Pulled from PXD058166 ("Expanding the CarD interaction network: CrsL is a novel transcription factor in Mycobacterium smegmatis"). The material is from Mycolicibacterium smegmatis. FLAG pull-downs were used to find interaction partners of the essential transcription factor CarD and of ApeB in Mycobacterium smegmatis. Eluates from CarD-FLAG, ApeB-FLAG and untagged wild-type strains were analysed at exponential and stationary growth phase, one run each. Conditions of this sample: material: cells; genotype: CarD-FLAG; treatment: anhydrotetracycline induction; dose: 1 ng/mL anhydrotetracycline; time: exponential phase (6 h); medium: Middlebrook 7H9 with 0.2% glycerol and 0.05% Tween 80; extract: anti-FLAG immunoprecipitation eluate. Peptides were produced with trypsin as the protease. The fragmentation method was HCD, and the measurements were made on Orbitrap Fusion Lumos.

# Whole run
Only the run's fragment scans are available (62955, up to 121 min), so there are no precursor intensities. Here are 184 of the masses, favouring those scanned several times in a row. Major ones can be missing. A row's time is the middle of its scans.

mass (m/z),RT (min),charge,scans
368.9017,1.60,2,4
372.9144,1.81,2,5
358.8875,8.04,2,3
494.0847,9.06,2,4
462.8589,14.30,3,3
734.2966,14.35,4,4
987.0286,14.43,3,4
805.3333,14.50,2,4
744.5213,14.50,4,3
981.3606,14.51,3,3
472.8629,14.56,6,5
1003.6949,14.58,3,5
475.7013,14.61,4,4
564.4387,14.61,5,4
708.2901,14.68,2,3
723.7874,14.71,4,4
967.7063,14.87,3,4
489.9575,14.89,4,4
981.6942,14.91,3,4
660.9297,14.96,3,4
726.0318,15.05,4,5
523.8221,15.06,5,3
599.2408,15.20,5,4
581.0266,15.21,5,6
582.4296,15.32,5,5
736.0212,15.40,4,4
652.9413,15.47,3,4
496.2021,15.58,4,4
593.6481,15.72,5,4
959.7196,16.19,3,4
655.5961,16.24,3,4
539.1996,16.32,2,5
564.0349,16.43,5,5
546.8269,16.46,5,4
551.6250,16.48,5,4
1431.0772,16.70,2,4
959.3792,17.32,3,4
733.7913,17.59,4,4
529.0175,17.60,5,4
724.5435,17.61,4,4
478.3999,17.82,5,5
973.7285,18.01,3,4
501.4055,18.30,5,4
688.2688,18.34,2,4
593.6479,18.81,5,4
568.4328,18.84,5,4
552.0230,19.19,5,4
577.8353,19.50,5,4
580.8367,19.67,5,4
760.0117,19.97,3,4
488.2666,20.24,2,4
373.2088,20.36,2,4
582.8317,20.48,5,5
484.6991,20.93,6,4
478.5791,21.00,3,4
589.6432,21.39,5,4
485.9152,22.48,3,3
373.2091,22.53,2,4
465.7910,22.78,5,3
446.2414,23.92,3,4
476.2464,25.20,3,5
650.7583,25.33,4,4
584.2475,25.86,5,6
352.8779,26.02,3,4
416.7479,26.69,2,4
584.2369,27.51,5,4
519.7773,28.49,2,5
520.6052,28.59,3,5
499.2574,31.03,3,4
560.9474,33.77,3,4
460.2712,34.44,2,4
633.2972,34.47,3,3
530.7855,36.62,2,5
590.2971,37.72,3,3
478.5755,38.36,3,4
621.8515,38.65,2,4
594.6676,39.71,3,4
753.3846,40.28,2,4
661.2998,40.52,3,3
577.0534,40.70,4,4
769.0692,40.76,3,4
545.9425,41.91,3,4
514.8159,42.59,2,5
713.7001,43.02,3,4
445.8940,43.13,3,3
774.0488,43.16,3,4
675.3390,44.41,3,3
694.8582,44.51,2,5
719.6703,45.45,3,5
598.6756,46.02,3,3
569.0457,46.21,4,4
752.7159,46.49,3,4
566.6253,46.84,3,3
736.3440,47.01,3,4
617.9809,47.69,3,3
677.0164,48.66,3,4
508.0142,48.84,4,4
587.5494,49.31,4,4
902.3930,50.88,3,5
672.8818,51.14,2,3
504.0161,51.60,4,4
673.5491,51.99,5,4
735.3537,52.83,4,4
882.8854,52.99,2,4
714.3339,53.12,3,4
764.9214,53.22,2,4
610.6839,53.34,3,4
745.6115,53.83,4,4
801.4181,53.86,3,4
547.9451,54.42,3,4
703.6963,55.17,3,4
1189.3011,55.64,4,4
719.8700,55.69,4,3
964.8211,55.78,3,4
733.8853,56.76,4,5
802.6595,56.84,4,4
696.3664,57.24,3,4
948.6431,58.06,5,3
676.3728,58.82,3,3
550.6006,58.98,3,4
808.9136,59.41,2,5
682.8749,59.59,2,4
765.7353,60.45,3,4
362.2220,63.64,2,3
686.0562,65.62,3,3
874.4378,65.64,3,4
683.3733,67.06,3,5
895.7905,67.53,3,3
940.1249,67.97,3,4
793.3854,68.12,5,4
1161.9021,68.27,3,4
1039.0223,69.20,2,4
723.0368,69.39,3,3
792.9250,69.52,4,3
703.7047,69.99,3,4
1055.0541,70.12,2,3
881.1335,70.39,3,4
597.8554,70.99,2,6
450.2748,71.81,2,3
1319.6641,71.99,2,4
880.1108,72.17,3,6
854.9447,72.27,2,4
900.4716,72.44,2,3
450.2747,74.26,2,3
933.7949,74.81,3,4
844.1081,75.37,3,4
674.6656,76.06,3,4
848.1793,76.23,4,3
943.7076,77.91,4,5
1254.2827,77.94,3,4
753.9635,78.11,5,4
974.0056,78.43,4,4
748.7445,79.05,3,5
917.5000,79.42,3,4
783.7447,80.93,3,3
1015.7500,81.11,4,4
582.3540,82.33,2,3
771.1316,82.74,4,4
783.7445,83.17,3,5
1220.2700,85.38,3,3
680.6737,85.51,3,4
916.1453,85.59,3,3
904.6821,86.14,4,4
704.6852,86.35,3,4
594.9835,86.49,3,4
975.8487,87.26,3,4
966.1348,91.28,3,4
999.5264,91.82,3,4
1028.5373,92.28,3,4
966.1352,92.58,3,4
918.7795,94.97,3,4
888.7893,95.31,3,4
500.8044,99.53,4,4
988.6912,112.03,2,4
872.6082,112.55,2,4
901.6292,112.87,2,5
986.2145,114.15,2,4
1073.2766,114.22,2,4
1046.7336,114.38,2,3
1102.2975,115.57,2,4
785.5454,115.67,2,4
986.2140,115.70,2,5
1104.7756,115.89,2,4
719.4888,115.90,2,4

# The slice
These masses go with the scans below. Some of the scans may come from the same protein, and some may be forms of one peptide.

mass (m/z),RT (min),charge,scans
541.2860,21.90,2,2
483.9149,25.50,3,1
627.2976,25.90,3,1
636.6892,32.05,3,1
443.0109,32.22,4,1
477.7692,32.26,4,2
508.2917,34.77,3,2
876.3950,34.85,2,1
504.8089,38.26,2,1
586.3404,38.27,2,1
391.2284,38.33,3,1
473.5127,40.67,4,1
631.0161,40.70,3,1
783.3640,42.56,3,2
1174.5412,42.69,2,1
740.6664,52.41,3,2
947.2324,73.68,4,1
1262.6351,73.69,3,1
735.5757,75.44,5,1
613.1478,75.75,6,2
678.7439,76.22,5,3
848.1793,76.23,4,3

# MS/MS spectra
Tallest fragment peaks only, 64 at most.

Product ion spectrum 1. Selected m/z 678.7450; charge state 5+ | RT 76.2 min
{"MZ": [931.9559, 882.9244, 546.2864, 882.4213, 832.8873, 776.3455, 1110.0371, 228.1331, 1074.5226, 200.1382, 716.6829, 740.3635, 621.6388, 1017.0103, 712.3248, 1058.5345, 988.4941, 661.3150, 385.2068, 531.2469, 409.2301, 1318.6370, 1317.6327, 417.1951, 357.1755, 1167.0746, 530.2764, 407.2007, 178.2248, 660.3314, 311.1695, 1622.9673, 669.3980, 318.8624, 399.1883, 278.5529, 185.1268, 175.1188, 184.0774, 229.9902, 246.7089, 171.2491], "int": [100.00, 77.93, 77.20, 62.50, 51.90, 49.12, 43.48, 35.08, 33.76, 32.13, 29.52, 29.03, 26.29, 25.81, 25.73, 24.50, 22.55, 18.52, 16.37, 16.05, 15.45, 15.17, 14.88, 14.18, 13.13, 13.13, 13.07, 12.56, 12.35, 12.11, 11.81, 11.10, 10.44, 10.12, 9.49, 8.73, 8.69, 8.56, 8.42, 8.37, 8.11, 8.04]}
Annotation:
175.12 y1
185.13 internal AL
200.14 internal LN-CO
228.13 internal LN
357.18 internal LADG
385.21 internal DGIV
399.19 b4-H2O
409.23 y3
417.20 b4
530.28 b5
531.25 y8++
546.29 y4
621.64 y15+++
661.32 y5
716.68 y18+++
740.36 y19+++
776.35 y6
832.89 y13++
882.42 y14++
882.92 y14++ isotope
931.96 y15++
988.49 y16++
1017.01 y17++
1058.53 b10
1074.52 y18++
1110.04 y19++
Candidate peptides:
#1 LTDSIETALNLADGIVVLEFVDREDDHPHR: firm
Protein: UvrABC system protein A (uvrA, A0QYW4)

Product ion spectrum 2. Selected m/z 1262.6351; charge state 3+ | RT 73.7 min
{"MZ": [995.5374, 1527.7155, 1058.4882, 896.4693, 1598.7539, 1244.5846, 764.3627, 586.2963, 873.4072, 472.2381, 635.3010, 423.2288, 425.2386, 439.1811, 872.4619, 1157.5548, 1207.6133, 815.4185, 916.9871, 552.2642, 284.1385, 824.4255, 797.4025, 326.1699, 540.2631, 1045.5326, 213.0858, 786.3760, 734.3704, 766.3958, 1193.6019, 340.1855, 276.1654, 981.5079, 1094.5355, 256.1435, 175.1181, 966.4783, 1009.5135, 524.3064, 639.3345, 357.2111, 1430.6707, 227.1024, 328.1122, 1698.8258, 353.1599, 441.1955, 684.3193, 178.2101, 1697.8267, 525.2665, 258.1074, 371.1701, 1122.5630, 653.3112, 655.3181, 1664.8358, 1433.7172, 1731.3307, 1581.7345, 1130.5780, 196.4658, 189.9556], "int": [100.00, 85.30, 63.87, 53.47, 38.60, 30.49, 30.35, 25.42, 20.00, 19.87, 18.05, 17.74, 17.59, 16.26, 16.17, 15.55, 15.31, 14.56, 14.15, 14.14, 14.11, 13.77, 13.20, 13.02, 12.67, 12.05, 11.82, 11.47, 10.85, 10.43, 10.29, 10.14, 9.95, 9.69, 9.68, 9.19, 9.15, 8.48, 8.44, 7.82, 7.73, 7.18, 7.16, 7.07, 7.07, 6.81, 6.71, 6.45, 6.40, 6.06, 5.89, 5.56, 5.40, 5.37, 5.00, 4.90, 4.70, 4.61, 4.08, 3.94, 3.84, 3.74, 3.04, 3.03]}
Annotation:
175.12 y1
213.09 internal DP
227.10 internal PE
256.14 internal PW-CO
258.11 internal AEG
276.17 y2
284.14 internal PW
326.17 internal PDL
328.11 internal DPD
340.19 b3-NH3
353.16 internal PWS-H2O
357.21 b3
371.17 internal PWS
423.23 y3
425.24 internal PDLV
439.18 internal PDPE
441.20 internal EVDP
472.24 b4
524.31 internal PDLVV
552.26 b5-NH3
586.30 y4
653.31 internal PDPELT
655.32 internal PWSVGQ
684.32 b6
764.36 y13++
786.38 y6
797.40 b7
815.42 b15-H2O++
824.43 b15++
873.41 y7
896.47 b8
995.54 b9
1009.51 b19++
1058.49 y9
1157.55 y10
1207.61 b11
1244.58 y11
1430.67 y12
1433.72 b13
1527.72 y13
1581.73 y14-NH3
1598.75 y14
1697.83 y15
1698.83 y15 isotope
Candidate peptides:
#1 KEVDPDLVVPDPELTLAEGAVAPWSVGQSAEYFTR: firm
Protein: UvrABC system protein A (uvrA, A0QYW4)

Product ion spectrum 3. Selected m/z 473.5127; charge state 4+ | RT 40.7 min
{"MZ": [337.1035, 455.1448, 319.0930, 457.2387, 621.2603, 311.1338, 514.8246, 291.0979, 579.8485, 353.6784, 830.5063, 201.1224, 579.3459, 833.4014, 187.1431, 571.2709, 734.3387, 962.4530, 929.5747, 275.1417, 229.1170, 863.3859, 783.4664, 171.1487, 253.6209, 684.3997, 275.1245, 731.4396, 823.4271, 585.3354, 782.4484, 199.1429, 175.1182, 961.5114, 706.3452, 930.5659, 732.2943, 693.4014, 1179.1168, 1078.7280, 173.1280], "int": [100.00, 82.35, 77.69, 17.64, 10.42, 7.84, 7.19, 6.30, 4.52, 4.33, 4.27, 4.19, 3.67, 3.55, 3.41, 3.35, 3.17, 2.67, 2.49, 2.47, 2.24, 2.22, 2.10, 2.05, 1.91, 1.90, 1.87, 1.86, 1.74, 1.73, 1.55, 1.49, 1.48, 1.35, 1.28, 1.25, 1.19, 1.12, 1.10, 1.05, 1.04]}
Annotation:
253.62 b4++
311.13 b5++
514.82 y9++
579.35 y10++
579.85 y10++ isotope
621.26 b5
684.40 y12-H2O++
693.40 y12++
706.35 a6
731.44 y6
734.34 b6
823.43 b14++
830.51 y7
863.39 b7
929.57 y8
962.45 b8
Candidate peptides:
#1 [Gln->pyro-Glu]-QEKHDIEVVVDRLTVK: good
Protein: UvrABC system protein A (uvrA, A0QYW4)

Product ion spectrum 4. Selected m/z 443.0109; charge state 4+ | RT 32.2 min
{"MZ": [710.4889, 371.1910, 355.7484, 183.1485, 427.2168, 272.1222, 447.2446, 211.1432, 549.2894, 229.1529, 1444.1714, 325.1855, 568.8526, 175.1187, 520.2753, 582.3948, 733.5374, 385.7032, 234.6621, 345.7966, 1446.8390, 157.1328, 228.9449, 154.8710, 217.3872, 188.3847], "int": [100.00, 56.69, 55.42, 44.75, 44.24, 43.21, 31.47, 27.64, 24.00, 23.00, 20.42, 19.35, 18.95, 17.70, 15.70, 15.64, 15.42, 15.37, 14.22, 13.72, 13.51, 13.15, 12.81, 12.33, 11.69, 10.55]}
Annotation:
272.12 b3
355.75 y6++
371.19 b4
427.22 internal PLTD
568.85 y10++
710.49 y6
Candidate peptides:
#1 VDGVVYPLTDPPKLKK: good
Protein: UvrABC system protein A (uvrA, A0QYW4)

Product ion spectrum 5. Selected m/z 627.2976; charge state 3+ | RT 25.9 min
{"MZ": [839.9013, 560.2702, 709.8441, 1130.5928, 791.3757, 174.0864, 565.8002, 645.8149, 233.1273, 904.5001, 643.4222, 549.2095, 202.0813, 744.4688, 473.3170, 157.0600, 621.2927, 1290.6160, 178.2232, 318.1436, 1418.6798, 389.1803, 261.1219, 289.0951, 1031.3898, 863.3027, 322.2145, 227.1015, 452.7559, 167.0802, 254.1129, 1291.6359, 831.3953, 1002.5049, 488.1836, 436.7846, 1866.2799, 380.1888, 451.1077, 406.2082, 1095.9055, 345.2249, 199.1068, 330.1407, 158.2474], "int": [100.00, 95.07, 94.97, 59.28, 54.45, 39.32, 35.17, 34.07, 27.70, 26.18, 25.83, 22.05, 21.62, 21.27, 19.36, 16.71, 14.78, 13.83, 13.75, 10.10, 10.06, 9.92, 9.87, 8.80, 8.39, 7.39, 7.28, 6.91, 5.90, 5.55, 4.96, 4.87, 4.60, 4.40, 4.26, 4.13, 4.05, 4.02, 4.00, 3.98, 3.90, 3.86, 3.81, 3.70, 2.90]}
Annotation:
174.09 a2
199.11 internal PE-CO
202.08 b2
227.10 internal PE
233.13 internal PY-CO
261.12 internal PY
289.10 internal GAC[Carbamidomethyl]
318.14 internal PYG
322.21 y6++
389.18 internal PYGA
452.76 y8++
473.32 y4
549.21 internal PYGAC[Carbamidomethyl]
560.27 y15+++
565.80 y10++
621.29 precursor-H2O+++
643.42 y6
645.81 y11++
709.84 y13++
744.47 y7
791.38 y14++
831.40 y15-NH3++
839.90 y15++
904.50 y8
1130.59 y10
1290.62 y11
1418.68 y13
Candidate peptides:
#1 NSPYGAC[Carbamidomethyl]PEC[Carbamidomethyl]TGLGIRK: firm
Protein: UvrABC system protein A (uvrA, A0QYW4)

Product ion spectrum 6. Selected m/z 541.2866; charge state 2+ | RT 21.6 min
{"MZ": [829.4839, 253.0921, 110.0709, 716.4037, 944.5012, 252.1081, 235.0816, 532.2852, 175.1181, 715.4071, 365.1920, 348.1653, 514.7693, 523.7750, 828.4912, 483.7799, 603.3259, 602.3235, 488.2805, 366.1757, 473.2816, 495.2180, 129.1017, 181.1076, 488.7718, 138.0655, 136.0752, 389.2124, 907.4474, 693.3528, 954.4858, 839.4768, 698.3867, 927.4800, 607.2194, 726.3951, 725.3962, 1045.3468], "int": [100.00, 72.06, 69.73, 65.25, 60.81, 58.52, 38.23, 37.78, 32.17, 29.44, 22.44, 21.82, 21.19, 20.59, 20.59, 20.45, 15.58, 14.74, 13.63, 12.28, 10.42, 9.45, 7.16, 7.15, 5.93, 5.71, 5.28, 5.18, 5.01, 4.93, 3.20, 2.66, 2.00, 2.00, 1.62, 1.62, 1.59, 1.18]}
Annotation:
110.07 imm(H)
175.12 y1
235.08 b2-H2O
253.09 b2
348.17 b3-H2O
366.18 b3
389.21 y3
488.28 y4
495.22 b4
693.35 b6
698.39 y6-H2O
907.45 b8
927.48 y8-NH3
944.50 y8
Candidate peptides:
#1 HDIEVVVDR: firm
Protein: UvrABC system protein A (uvrA, A0QYW4)

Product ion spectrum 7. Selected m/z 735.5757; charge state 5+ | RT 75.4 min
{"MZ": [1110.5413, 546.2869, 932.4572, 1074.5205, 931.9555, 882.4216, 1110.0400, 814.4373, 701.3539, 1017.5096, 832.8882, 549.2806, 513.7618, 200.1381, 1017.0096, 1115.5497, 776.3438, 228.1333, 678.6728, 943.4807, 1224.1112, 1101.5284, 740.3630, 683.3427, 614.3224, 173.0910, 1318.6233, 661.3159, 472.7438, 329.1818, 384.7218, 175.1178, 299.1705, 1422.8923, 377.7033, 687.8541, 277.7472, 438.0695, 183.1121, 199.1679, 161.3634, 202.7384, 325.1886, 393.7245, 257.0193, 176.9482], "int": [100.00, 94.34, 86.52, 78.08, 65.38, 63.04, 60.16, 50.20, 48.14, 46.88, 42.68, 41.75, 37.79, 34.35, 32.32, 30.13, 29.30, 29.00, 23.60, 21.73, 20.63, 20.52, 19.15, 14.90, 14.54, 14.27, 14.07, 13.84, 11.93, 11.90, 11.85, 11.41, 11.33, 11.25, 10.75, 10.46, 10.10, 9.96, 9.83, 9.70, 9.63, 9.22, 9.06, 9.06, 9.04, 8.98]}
Compared with scan 1, this peptide measures about 284.15 Da heavier. Shared peaks include that scan's y6, y13++, y14++, y15++, y17++, y18++, y19++ and y19+++. Shifted by that mass: scan 1's b4 to 701.35 (b6 here), b5 to 814.44 (b7 here).
Annotation:
173.09 internal TA
175.12 y1
200.14 internal LN-CO
228.13 internal LN
299.17 internal ALN
513.76 b9-H2O++
546.29 y4
549.28 b10-H2O++
614.32 b5
661.32 y5
683.34 b6-H2O
701.35 b6
740.36 y19+++
776.34 y6
814.44 b7
832.89 y13++
882.42 y14++
931.96 y15++
932.46 y15++ isotope
943.48 b8
1017.01 y17++
1017.51 y17++ isotope
1074.52 y18++
1101.53 y19-NH3++
1110.04 y19++
1110.54 y19++ isotope
Candidate peptides:
#1 QRLTDSIETALNLADGIVVLEFVDREDDHPHR: good
Protein: UvrABC system protein A (uvrA, A0QYW4)

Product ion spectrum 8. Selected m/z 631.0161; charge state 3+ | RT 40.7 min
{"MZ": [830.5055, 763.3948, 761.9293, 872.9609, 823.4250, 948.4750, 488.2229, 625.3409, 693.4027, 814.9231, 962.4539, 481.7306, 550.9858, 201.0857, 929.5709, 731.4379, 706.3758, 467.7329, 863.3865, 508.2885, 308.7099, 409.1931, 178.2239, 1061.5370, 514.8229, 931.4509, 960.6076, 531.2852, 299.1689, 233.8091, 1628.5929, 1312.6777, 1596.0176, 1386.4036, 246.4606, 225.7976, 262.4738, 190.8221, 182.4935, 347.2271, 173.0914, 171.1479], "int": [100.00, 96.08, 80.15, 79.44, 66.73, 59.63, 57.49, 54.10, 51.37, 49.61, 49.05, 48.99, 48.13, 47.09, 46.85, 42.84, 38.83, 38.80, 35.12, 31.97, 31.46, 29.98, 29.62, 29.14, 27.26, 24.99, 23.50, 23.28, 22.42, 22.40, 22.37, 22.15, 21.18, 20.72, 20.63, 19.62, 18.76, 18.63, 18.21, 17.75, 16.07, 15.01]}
Same neutral mass as scan 3, at another charge and at about the same time. The peaks in common include scan 3's b7, b8, b14++, y6, y7, y8, y9++ and y12++.
Annotation:
308.71 y5++
347.23 y3
481.73 b8++
488.22 b4-H2O
508.29 y13+++
514.82 y9++
550.99 y14+++
625.34 precursor-NH3+++
693.40 y12++
731.44 y6
761.93 y13++
823.43 b14++
830.51 y7
863.39 b7
872.96 b15++
929.57 y8
962.45 b8
Candidate peptides:
#1 [Gln->pyro-Glu]-QEKHDIEVVVDRLTVK: firm
Protein: UvrABC system protein A (uvrA, A0QYW4)

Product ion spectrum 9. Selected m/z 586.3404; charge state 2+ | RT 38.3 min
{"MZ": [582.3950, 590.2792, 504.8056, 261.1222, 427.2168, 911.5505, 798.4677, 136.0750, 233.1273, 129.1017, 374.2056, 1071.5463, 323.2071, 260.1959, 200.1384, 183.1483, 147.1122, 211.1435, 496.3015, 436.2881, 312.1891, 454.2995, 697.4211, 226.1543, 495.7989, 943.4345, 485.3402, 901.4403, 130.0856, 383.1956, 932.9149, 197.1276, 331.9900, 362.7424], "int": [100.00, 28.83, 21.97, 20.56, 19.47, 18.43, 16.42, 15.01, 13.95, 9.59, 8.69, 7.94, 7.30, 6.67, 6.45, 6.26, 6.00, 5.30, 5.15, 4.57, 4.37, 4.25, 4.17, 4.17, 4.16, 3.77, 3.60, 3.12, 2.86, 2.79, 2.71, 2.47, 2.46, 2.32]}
Annotation:
129.10 y1-H2O
130.09 y1-NH3
136.08 imm(Y)
147.11 y1
183.15 internal PL-CO
211.14 internal PL
226.15 internal PK
233.13 a2
260.20 y2
261.12 b2
312.19 internal PLT
323.21 internal PPK
374.21 b3
427.22 internal PLTD
436.29 internal PPKL
485.34 y4
495.80 y9-H2O++
496.30 y9-H2O++ isotope
504.81 y9++
582.40 y5
590.28 b5
697.42 y6
798.47 y7
911.55 y8
Candidate peptides:
#1 YPLTDPPKLK: firm
Protein: UvrABC system protein A (uvrA, A0QYW4)

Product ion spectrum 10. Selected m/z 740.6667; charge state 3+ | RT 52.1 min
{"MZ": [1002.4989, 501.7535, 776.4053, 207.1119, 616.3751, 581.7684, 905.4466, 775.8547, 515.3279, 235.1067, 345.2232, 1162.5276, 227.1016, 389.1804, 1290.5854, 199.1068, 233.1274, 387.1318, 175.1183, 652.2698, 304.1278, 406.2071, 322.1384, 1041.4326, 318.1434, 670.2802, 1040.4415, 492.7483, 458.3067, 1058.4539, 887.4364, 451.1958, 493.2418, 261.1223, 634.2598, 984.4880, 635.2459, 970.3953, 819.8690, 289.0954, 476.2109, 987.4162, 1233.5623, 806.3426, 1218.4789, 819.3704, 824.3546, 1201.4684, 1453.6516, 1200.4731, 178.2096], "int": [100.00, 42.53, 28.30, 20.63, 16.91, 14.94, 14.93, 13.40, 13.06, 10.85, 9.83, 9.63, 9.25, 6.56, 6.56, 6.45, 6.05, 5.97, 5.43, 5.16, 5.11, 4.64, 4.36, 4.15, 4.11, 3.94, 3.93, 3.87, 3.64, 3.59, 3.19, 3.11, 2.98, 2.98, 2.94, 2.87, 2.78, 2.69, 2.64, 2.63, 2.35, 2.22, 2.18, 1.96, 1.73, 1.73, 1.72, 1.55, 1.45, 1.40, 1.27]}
Annotation:
175.12 y1
199.11 internal PE-CO
207.11 a2
227.10 internal PE
233.13 internal PY-CO
235.11 b2
261.12 internal PY
289.10 internal GAC[Carbamidomethyl]
304.13 b3-H2O
318.14 internal PYG
322.14 b3
345.22 y3
387.13 internal C[Carbamidomethyl]PE
389.18 internal PYGA
451.20 b4-H2O
458.31 y4
492.75 y9-H2O++
493.24 y9-NH3++
501.75 y9++
515.33 y5
581.77 y10++
616.38 y6
652.27 b6-H2O
670.28 b6
775.85 y14++
776.41 y7
819.37 y15++
819.87 y15++ isotope
887.44 y8-H2O
905.45 y8
970.40 b9-NH3
984.49 y9-H2O
987.42 b9
1002.50 y9
1040.44 b10-H2O
1041.43 b10-NH3
1058.45 b10
1162.53 y10
1200.47 b11-H2O
1201.47 b11-H2O isotope
1218.48 b11
1233.56 y11
1290.59 y12
1453.65 y13
Candidate peptides:
#1 SFSFNSPYGAC[Carbamidomethyl]PEC[Carbamidomethyl]TGLGIR: firm
Protein: UvrABC system protein A (uvrA, A0QYW4)

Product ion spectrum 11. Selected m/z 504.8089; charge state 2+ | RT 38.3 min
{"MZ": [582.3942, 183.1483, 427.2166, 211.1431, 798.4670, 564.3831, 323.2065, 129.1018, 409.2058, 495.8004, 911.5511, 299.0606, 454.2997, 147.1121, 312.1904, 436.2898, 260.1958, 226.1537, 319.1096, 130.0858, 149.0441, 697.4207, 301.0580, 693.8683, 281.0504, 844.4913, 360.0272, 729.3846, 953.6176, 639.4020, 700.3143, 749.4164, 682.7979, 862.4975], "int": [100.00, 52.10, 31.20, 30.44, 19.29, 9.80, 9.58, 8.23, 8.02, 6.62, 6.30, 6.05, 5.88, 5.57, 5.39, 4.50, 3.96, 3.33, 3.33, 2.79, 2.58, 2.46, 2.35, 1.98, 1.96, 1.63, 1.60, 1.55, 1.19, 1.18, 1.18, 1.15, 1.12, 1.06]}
Compared with scan 9, the neutral mass is about 163.06 Da lighter. Shared peaks include scan 9's y1, y2, y5, y6, y7 and y8. Shifted by that mass: that scan's b3 to 211.14 (b2 here), b5 to 427.22 (b4 here).
Annotation:
129.10 y1-H2O
130.09 y1-NH3
147.11 y1
183.15 a2
211.14 b2
226.15 internal PK
260.20 y2
312.19 b3
323.21 internal PPK
409.21 b4-H2O
427.22 b4
436.29 internal PPKL
495.80 precursor-H2O++
582.39 y5
697.42 y6
749.42 b7
798.47 y7
844.49 b8-H2O
862.50 b8
911.55 y8
Candidate peptides:
#1 PLTDPPKLK: firm
Protein: UvrABC system protein A (uvrA, A0QYW4)

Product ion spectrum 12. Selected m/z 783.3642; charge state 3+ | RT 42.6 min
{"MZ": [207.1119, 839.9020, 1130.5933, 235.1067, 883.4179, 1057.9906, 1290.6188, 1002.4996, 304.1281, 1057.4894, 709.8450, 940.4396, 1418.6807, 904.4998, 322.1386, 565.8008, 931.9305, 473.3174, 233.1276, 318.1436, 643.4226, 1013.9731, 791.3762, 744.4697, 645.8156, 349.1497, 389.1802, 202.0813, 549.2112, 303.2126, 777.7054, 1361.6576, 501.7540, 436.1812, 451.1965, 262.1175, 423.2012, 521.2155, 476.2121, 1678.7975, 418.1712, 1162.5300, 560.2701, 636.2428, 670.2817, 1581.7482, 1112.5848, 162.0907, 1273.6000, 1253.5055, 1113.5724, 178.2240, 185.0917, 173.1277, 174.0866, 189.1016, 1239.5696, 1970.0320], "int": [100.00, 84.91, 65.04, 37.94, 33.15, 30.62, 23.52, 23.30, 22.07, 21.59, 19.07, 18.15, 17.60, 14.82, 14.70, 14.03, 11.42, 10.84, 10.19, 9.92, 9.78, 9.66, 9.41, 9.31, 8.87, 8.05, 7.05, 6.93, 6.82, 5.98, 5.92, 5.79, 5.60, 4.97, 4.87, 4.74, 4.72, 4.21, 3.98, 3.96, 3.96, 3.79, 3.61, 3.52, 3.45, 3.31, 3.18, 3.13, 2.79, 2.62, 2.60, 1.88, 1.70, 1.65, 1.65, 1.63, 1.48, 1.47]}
Against scan 10, this peptide measures about 128.09 Da heavier. Shared peaks include that scan's b2, b3 and b6. Shifted by that mass: that scan's y1 to 303.21 (y2 here), y3 to 473.32 (y4 here), y5 to 643.42 (y6 here), y6 to 744.47 (y7 here), y7 to 904.50 (y8 here).
Annotation:
174.09 internal NS-CO
185.09 internal SP
202.08 internal NS
207.11 a2
235.11 b2
262.12 internal FN
303.21 y2
304.13 b3-H2O
318.14 internal PYG
322.14 b3
349.15 internal SFN
389.18 internal PYGA
436.18 internal SFNS
451.20 b4-H2O
473.32 y4
549.21 internal PYGAC[Carbamidomethyl]
565.80 y10++
643.42 y6
645.82 y11++
670.28 b6
709.85 y13++
744.47 y7
791.38 y14++
839.90 y15++
883.42 y16++
904.50 y8
931.93 y17-NH3++
940.44 y17++
1013.97 y18++
1057.49 y19++
1057.99 y19++ isotope
1112.58 y10-H2O
1113.57 y10-NH3
1130.59 y10
1273.60 y11-NH3
1290.62 y11
1361.66 y12
1418.68 y13
1581.75 y14
1678.80 y15
Candidate peptides:
#1 SFSFNSPYGAC[Carbamidomethyl]PEC[Carbamidomethyl]TGLGIRK: firm
Protein: UvrABC system protein A (uvrA, A0QYW4)

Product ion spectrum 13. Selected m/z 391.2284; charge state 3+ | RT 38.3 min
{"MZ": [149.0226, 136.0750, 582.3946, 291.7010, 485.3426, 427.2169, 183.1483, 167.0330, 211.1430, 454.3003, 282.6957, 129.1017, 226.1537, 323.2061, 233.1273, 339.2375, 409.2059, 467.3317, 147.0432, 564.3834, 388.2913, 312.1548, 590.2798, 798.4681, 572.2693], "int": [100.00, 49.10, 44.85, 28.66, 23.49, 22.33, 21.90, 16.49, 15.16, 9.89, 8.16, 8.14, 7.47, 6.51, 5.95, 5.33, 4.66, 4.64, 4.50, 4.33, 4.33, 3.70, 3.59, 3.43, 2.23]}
Same neutral mass as scan 9, at another charge and at about the same time. The peaks in common include that scan's b5, y4, y5 and y7.
Annotation:
129.10 y1-H2O
136.08 imm(Y)
183.15 internal PL-CO
211.14 internal PL
226.15 internal PK
233.13 a2
291.70 y5++
323.21 internal PPK
339.24 internal PKL
388.29 y3
427.22 internal PLTD
467.33 y4-H2O
485.34 y4
572.27 b5-H2O
582.39 y5
590.28 b5
798.47 y7
Candidate peptides:
#1 YPLTDPPKLK: good
Protein: UvrABC system protein A (uvrA, A0QYW4)

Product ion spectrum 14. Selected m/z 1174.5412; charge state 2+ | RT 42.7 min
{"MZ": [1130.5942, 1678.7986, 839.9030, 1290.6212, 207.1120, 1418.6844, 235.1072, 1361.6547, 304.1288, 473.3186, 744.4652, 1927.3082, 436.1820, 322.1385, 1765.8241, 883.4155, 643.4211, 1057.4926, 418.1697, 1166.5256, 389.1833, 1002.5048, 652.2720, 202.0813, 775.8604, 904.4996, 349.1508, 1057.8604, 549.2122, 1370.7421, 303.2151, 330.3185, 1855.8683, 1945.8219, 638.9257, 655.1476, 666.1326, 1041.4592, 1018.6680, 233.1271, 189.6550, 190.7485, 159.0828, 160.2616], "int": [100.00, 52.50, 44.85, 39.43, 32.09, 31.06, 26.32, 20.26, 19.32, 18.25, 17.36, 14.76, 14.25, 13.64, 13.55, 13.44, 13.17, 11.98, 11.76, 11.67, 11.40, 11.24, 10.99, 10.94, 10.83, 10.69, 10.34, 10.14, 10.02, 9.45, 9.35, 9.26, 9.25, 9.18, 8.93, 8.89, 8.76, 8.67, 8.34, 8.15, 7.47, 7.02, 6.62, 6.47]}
The same neutral mass as scan 12, in a different charge state and at about the same time. Shared peaks include scan 12's y10, y11, y12, y13, y15, y15++, y16++ and y19++.
Annotation:
202.08 internal NS
207.11 a2
235.11 b2
303.22 y2
304.13 b3-H2O
322.14 b3
349.15 internal SFN
389.18 internal PYGA
436.18 internal SFNS
473.32 y4
549.21 internal PYGAC[Carbamidomethyl]
643.42 y6
652.27 b6-H2O
744.47 y7
839.90 y15++
883.42 y16++
904.50 y8
1057.49 y19++
1130.59 y10
1290.62 y11
1361.65 y12
1418.68 y13
1678.80 y15
1765.82 y16
Candidate peptides:
#1 SFSFNSPYGAC[Carbamidomethyl]PEC[Carbamidomethyl]TGLGIRK: good
Protein: UvrABC system protein A (uvrA, A0QYW4)

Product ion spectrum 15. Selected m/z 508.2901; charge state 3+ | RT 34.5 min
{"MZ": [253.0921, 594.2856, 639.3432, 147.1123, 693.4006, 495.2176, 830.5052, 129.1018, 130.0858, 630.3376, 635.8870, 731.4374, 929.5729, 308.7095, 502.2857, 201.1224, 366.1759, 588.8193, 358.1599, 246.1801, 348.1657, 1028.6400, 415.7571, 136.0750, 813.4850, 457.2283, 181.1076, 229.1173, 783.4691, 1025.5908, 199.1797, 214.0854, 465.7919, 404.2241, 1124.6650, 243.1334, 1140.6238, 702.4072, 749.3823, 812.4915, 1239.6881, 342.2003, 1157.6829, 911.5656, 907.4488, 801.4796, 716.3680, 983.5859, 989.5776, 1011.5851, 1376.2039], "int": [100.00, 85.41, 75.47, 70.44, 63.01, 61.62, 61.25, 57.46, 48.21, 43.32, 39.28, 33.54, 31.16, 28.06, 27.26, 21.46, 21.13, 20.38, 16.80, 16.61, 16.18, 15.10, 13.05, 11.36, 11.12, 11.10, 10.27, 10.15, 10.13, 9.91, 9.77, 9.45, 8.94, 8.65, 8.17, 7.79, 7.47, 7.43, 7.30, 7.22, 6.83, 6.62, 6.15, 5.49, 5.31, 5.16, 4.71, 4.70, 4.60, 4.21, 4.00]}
Against scan 6, the neutral mass is about 441.29 Da heavier. Shared peaks include scan 6's b2, b3, b4 and b8. Shifted by that mass: that scan's y3 to 830.51 (y7 here), y4 to 929.57 (y8 here).
Annotation:
129.10 y1-H2O
130.09 y1-NH3
147.11 y1
201.12 internal TV
229.12 internal DI
243.13 internal IE
246.18 y2
253.09 b2
308.71 y5++
342.20 internal IEV
348.17 b3-H2O
358.16 internal DIE
366.18 b3
415.76 y7++
457.23 internal DIEV
495.22 b4
502.29 precursor-H2O+++
588.82 b10++
594.29 b5
630.34 b11-H2O++
635.89 y11++
639.34 b11++
693.40 y12++
731.44 y6
812.49 y7-H2O
813.49 y7-NH3
830.51 y7
907.45 b8
911.57 y8-H2O
929.57 y8
1028.64 y9
1157.68 y10
Candidate peptides:
#1 HDIEVVVDRLTVK: firm
Protein: UvrABC system protein A (uvrA, A0QYW4)

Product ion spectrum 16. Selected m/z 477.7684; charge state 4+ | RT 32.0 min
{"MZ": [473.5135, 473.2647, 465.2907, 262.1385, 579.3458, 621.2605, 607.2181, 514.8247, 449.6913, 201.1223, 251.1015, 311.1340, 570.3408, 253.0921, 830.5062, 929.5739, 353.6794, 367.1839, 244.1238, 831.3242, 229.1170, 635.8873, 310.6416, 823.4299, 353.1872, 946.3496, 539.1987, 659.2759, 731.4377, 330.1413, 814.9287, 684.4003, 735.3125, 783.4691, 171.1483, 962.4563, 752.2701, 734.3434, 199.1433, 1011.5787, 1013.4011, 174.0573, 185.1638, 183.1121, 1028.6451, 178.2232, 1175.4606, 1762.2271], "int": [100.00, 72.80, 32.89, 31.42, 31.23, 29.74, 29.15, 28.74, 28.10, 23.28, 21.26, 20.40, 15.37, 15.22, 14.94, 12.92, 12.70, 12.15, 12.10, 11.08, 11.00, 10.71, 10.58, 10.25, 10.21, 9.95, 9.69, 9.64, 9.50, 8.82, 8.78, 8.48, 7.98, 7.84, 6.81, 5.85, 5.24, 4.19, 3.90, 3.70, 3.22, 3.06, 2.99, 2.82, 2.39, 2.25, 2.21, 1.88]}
Against scan 8, this peptide measures about 17.02 Da heavier. Recurring here: that scan's y6, y7, y8 and y9++.
Annotation:
171.15 internal VV-CO
183.11 internal TV-H2O
199.14 internal VV
201.12 internal TV
229.12 internal DI
253.09 internal HD
310.64 b5-H2O++
311.13 b5-NH3++
367.18 b6-H2O++
465.29 y8++
473.26 precursor-H2O++++
473.51 precursor-NH3++++
514.82 y9++
570.34 y10-H2O++
579.35 y10++
621.26 b5-NH3
635.89 y11++
684.40 y12-H2O++
731.44 y6
734.34 b6-NH3
823.43 b14-NH3++
830.51 y7
929.57 y8
962.46 b8-NH3
1028.65 y9
Candidate peptides:
#1 QEKHDIEVVVDRLTVK: good
Protein: UvrABC system protein A (uvrA, A0QYW4)

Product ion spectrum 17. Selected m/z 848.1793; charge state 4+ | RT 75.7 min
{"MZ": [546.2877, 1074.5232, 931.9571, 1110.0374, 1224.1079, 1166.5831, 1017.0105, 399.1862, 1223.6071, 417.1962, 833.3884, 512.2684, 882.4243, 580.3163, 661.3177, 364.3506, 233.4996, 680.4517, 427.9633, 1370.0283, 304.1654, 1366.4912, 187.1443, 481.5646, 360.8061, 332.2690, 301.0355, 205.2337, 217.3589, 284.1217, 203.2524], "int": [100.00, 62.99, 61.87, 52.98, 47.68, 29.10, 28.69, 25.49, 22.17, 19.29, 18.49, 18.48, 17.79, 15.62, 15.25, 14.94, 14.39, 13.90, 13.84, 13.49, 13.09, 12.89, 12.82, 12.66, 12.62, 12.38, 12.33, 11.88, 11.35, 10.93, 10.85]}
The same neutral mass as scan 1, in a different charge state. Recurring here: that scan's b4, y4, y5, y14++, y15++, y17++, y18++ and y19++.
Annotation:
187.14 a2
399.19 b4-H2O
417.20 b4
512.27 b5-H2O
546.29 y4
661.32 y5
882.42 y14++
931.96 y15++
1017.01 y17++
1074.52 y18++
1110.04 y19++
1166.58 y20++
1223.61 y21++
1224.11 y21++ isotope
Candidate peptides:
#1 LTDSIETALNLADGIVVLEFVDREDDHPHR: good
Protein: UvrABC system protein A (uvrA, A0QYW4)

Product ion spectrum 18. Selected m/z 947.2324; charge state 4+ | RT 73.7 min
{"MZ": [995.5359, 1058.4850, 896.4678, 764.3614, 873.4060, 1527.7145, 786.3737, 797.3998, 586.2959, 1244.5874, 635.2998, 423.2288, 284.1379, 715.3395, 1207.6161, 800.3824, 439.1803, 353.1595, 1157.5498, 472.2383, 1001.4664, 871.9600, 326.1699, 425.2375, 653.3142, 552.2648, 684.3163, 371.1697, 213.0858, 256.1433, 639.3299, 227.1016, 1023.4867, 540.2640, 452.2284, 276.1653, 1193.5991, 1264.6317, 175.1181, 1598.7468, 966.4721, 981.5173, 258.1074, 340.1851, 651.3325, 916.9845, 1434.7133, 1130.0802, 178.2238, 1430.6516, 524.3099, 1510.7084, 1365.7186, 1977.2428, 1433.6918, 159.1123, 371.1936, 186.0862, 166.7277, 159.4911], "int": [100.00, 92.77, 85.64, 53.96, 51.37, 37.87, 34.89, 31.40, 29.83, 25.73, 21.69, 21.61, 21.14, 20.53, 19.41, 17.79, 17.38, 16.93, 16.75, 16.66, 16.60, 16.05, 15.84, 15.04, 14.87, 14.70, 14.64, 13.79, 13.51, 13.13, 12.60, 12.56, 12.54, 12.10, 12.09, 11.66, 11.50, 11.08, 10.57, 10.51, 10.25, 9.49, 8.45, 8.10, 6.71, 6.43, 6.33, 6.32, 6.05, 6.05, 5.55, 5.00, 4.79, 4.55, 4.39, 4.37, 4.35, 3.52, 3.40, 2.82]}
The same neutral mass as scan 2, in a different charge state and at about the same time. Recurring here: scan 2's y7, y9, y10, y11, y12, y13, y13++ and y14.
Annotation:
175.12 y1
186.09 internal GQ
213.09 internal DP
227.10 internal PE
256.14 internal PW-CO
258.11 internal AEG
276.17 y2
284.14 internal PW
326.17 internal PDL
340.19 b3-NH3
353.16 internal PWS-H2O
371.17 internal PWS
371.19 internal LAEG
423.23 y3
425.24 internal PDLV
439.18 internal PDPE
472.24 b4
552.26 b5-NH3
586.30 y4
653.31 internal PDPELT
684.32 b6
715.34 y5
764.36 y13++
786.37 y6
797.40 b7
871.96 b16-H2O++
873.41 y7
896.47 b8
995.54 b9
1001.47 y8
1058.49 y9
1130.08 b22++
1157.55 y10
1207.62 b11
1244.59 y11
1430.65 y12
1527.71 y13
1598.75 y14
Candidate peptides:
#1 KEVDPDLVVPDPELTLAEGAVAPWSVGQSAEYFTR: firm
Protein: UvrABC system protein A (uvrA, A0QYW4)

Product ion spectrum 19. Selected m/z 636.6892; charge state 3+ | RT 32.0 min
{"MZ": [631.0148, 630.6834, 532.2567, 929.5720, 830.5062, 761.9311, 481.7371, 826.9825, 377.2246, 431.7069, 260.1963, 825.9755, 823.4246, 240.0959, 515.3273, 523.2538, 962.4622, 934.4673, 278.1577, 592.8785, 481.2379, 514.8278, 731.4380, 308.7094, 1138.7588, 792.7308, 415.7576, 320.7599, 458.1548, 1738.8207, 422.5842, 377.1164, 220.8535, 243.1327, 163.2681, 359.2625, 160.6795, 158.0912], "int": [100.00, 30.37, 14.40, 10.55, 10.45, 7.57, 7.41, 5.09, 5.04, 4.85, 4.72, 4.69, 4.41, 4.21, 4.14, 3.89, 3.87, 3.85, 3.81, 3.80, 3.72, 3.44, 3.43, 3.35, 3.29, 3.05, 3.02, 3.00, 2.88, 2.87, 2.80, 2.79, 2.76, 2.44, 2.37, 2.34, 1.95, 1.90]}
Same neutral mass as scan 16, in a different charge state and at about the same time. Shared peaks include that scan's y6, y7, y8 and y9++.
Annotation:
240.10 b2-H2O
243.13 internal IE
308.71 y5++
415.76 y7++
431.71 b7-H2O++
481.24 b8-H2O++
481.74 b8-NH3++
514.83 y9++
515.33 y9++ isotope
523.25 b4
630.68 precursor-H2O+++
631.01 precursor-NH3+++
731.44 y6
761.93 y13++
823.42 b14-NH3++
825.98 y14++
830.51 y7
929.57 y8
962.46 b8-NH3
Candidate peptides:
#1 QEKHDIEVVVDRLTVK: firm
Protein: UvrABC system protein A (uvrA, A0QYW4)

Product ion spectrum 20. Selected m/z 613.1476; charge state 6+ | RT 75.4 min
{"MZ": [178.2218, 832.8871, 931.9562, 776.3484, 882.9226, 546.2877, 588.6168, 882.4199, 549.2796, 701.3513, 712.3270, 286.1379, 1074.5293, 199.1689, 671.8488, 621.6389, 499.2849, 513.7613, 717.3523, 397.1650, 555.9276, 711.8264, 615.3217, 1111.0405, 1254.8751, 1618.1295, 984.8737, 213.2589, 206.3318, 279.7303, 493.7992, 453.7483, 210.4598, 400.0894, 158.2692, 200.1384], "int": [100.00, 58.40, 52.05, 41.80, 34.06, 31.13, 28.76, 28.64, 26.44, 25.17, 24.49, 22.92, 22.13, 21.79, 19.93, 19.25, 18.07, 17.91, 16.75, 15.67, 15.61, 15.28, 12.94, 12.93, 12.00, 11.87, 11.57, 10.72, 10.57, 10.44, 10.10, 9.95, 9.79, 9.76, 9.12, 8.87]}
The same neutral mass as scan 7, at another charge and at about the same time. Shared peaks include that scan's b6, y4, y13++, y14++, y15++ and y18++.
Annotation:
286.14 internal DGI
513.76 b9-H2O++
546.29 y4
549.28 b10-H2O++
588.62 y14+++
621.64 y15+++
671.85 b12++
701.35 b6
711.83 y11++
712.33 y11++ isotope
832.89 y13++
882.42 y14++
882.92 y14++ isotope
931.96 y15++
1074.53 y18++
Candidate peptides:
#1 QRLTDSIETALNLADGIVVLEFVDREDDHPHR: good
Protein: UvrABC system protein A (uvrA, A0QYW4)

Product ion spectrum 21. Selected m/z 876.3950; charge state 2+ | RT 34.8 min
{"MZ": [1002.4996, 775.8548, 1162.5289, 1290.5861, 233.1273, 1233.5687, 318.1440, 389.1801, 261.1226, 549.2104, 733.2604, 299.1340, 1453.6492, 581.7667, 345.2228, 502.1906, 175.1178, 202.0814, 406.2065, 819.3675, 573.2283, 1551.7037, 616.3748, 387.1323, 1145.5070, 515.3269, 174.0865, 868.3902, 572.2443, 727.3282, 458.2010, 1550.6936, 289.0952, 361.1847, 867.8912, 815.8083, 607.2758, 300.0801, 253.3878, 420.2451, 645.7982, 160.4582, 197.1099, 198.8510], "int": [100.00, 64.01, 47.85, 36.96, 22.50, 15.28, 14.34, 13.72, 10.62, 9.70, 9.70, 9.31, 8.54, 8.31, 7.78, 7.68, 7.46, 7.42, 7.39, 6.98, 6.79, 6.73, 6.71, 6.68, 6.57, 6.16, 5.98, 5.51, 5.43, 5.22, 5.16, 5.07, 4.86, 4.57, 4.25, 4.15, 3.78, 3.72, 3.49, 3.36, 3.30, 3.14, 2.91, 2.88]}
Relative to scan 5, this peptide measures about 128.10 Da lighter. Shared peaks include that scan's b2. Moved by the same mass: that scan's y4 to 345.22 (y3 here), y6 to 515.33 (y5 here), y7 to 616.37 (y6 here), y10 to 1002.50 (y9 here), y11 to 1162.53 (y10 here).
Annotation:
174.09 a2
175.12 y1
202.08 b2
233.13 internal PY-CO
261.12 internal PY
289.10 internal GAC[Carbamidomethyl]
299.13 b3
318.14 internal PYG
345.22 y3
387.13 internal C[Carbamidomethyl]PE
389.18 internal PYGA
502.19 b5-NH3
515.33 y5
549.21 internal PYGAC[Carbamidomethyl]
572.24 b6-H2O
573.23 b6-NH3
581.77 y10++
616.37 y6
645.80 y12++
727.33 y13++
733.26 b7-NH3
775.85 y14++
819.37 y15++
1002.50 y9
1145.51 y10-NH3
1162.53 y10
1233.57 y11
1290.59 y12
1453.65 y13
1550.69 y14
1551.70 y14 isotope
Candidate peptides:
#1 NSPYGAC[Carbamidomethyl]PEC[Carbamidomethyl]TGLGIR: firm
Protein: UvrABC system protein A (uvrA, A0QYW4)

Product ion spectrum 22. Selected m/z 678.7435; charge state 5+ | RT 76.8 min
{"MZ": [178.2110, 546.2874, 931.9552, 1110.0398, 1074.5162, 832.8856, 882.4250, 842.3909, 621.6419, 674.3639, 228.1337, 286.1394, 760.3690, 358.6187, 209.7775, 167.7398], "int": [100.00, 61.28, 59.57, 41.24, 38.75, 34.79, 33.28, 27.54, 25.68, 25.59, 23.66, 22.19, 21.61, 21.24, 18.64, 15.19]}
Same neutral mass as scan 17, in a different charge state. Shared peaks include that scan's y4, y14++, y15++, y18++ and y19++.
Annotation:
228.13 internal LN
286.14 internal DGI
546.29 y4
621.64 y15+++
760.37 b7
832.89 y13++
882.43 y14++
931.96 y15++
1074.52 y18++
1110.04 y19++
Candidate peptides:
#1 LTDSIETALNLADGIVVLEFVDREDDHPHR: tentative
Protein: UvrABC system protein A (uvrA, A0QYW4), if the peptide is right

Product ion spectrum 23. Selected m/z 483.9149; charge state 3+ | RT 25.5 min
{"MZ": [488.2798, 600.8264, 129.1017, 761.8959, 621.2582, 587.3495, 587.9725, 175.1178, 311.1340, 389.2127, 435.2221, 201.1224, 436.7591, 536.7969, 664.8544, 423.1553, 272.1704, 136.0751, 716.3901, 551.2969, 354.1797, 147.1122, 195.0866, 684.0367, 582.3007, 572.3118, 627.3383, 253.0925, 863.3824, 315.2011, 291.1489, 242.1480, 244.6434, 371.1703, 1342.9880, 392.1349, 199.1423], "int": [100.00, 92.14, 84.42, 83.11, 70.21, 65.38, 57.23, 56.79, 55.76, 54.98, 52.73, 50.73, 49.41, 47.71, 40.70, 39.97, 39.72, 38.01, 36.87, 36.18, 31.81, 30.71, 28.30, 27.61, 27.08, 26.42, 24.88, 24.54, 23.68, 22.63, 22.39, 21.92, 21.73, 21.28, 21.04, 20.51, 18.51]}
Relative to scan 3, the neutral mass is about 441.30 Da lighter. Recurring here: scan 3's b5, b5++ and b7. Shifted by that mass: scan 3's y7 to 389.21 (y3 here), y8 to 488.28 (y4 here).
Annotation:
175.12 y1
244.64 y4++
311.13 b5++
389.21 y3
488.28 y4
587.35 y5
621.26 b5
716.39 y6
863.38 b7
Candidate peptides:
#1 [Gln->pyro-Glu]-QEKHDIEVVVDR: firm
Protein: UvrABC system protein A (uvrA, A0QYW4)

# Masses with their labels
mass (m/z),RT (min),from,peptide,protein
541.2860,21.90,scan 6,HDIEVVVDR,uvrA
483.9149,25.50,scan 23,[Gln->pyro-Glu]-QEKHDIEVVVDR,uvrA
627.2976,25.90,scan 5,NSPYGAC[Carbamidomethyl]PEC[Carbamidomethyl]TGLGIRK,uvrA
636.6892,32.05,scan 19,QEKHDIEVVVDRLTVK,uvrA
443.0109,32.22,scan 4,VDGVVYPLTDPPKLKK,uvrA
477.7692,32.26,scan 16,QEKHDIEVVVDRLTVK,uvrA
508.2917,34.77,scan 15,HDIEVVVDRLTVK,uvrA
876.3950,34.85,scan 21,NSPYGAC[Carbamidomethyl]PEC[Carbamidomethyl]TGLGIR,uvrA
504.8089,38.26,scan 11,PLTDPPKLK,uvrA
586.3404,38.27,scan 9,YPLTDPPKLK,uvrA
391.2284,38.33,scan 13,YPLTDPPKLK,uvrA
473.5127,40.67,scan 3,[Gln->pyro-Glu]-QEKHDIEVVVDRLTVK,uvrA
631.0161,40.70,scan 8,[Gln->pyro-Glu]-QEKHDIEVVVDRLTVK,uvrA
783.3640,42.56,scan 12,SFSFNSPYGAC[Carbamidomethyl]PEC[Carbamidomethyl]TGLGIRK,uvrA
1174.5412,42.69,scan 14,SFSFNSPYGAC[Carbamidomethyl]PEC[Carbamidomethyl]TGLGIRK,uvrA
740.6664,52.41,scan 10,SFSFNSPYGAC[Carbamidomethyl]PEC[Carbamidomethyl]TGLGIR,uvrA
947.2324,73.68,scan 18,KEVDPDLVVPDPELTLAEGAVAPWSVGQSAEYFTR,uvrA
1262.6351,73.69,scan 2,KEVDPDLVVPDPELTLAEGAVAPWSVGQSAEYFTR,uvrA
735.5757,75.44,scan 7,QRLTDSIETALNLADGIVVLEFVDREDDHPHR,uvrA
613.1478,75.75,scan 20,QRLTDSIETALNLADGIVVLEFVDREDDHPHR,uvrA
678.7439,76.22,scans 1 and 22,LTDSIETALNLADGIVVLEFVDREDDHPHR,uvrA
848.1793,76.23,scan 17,LTDSIETALNLADGIVVLEFVDREDDHPHR,uvrA

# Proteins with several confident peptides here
- Scans 1, 2, 3, 4, 5, 6, 7, 8, 9, 10, 11, 12, 13, 14, 15, 16, 17, 18, 19, 20, 21 and 23: 14 peptides of UvrABC system protein A (uvrA, A0QYW4). These scans cover residues 180-211, 216-247 and 272-326 of its 964 residues. Scan 22 may belong here too.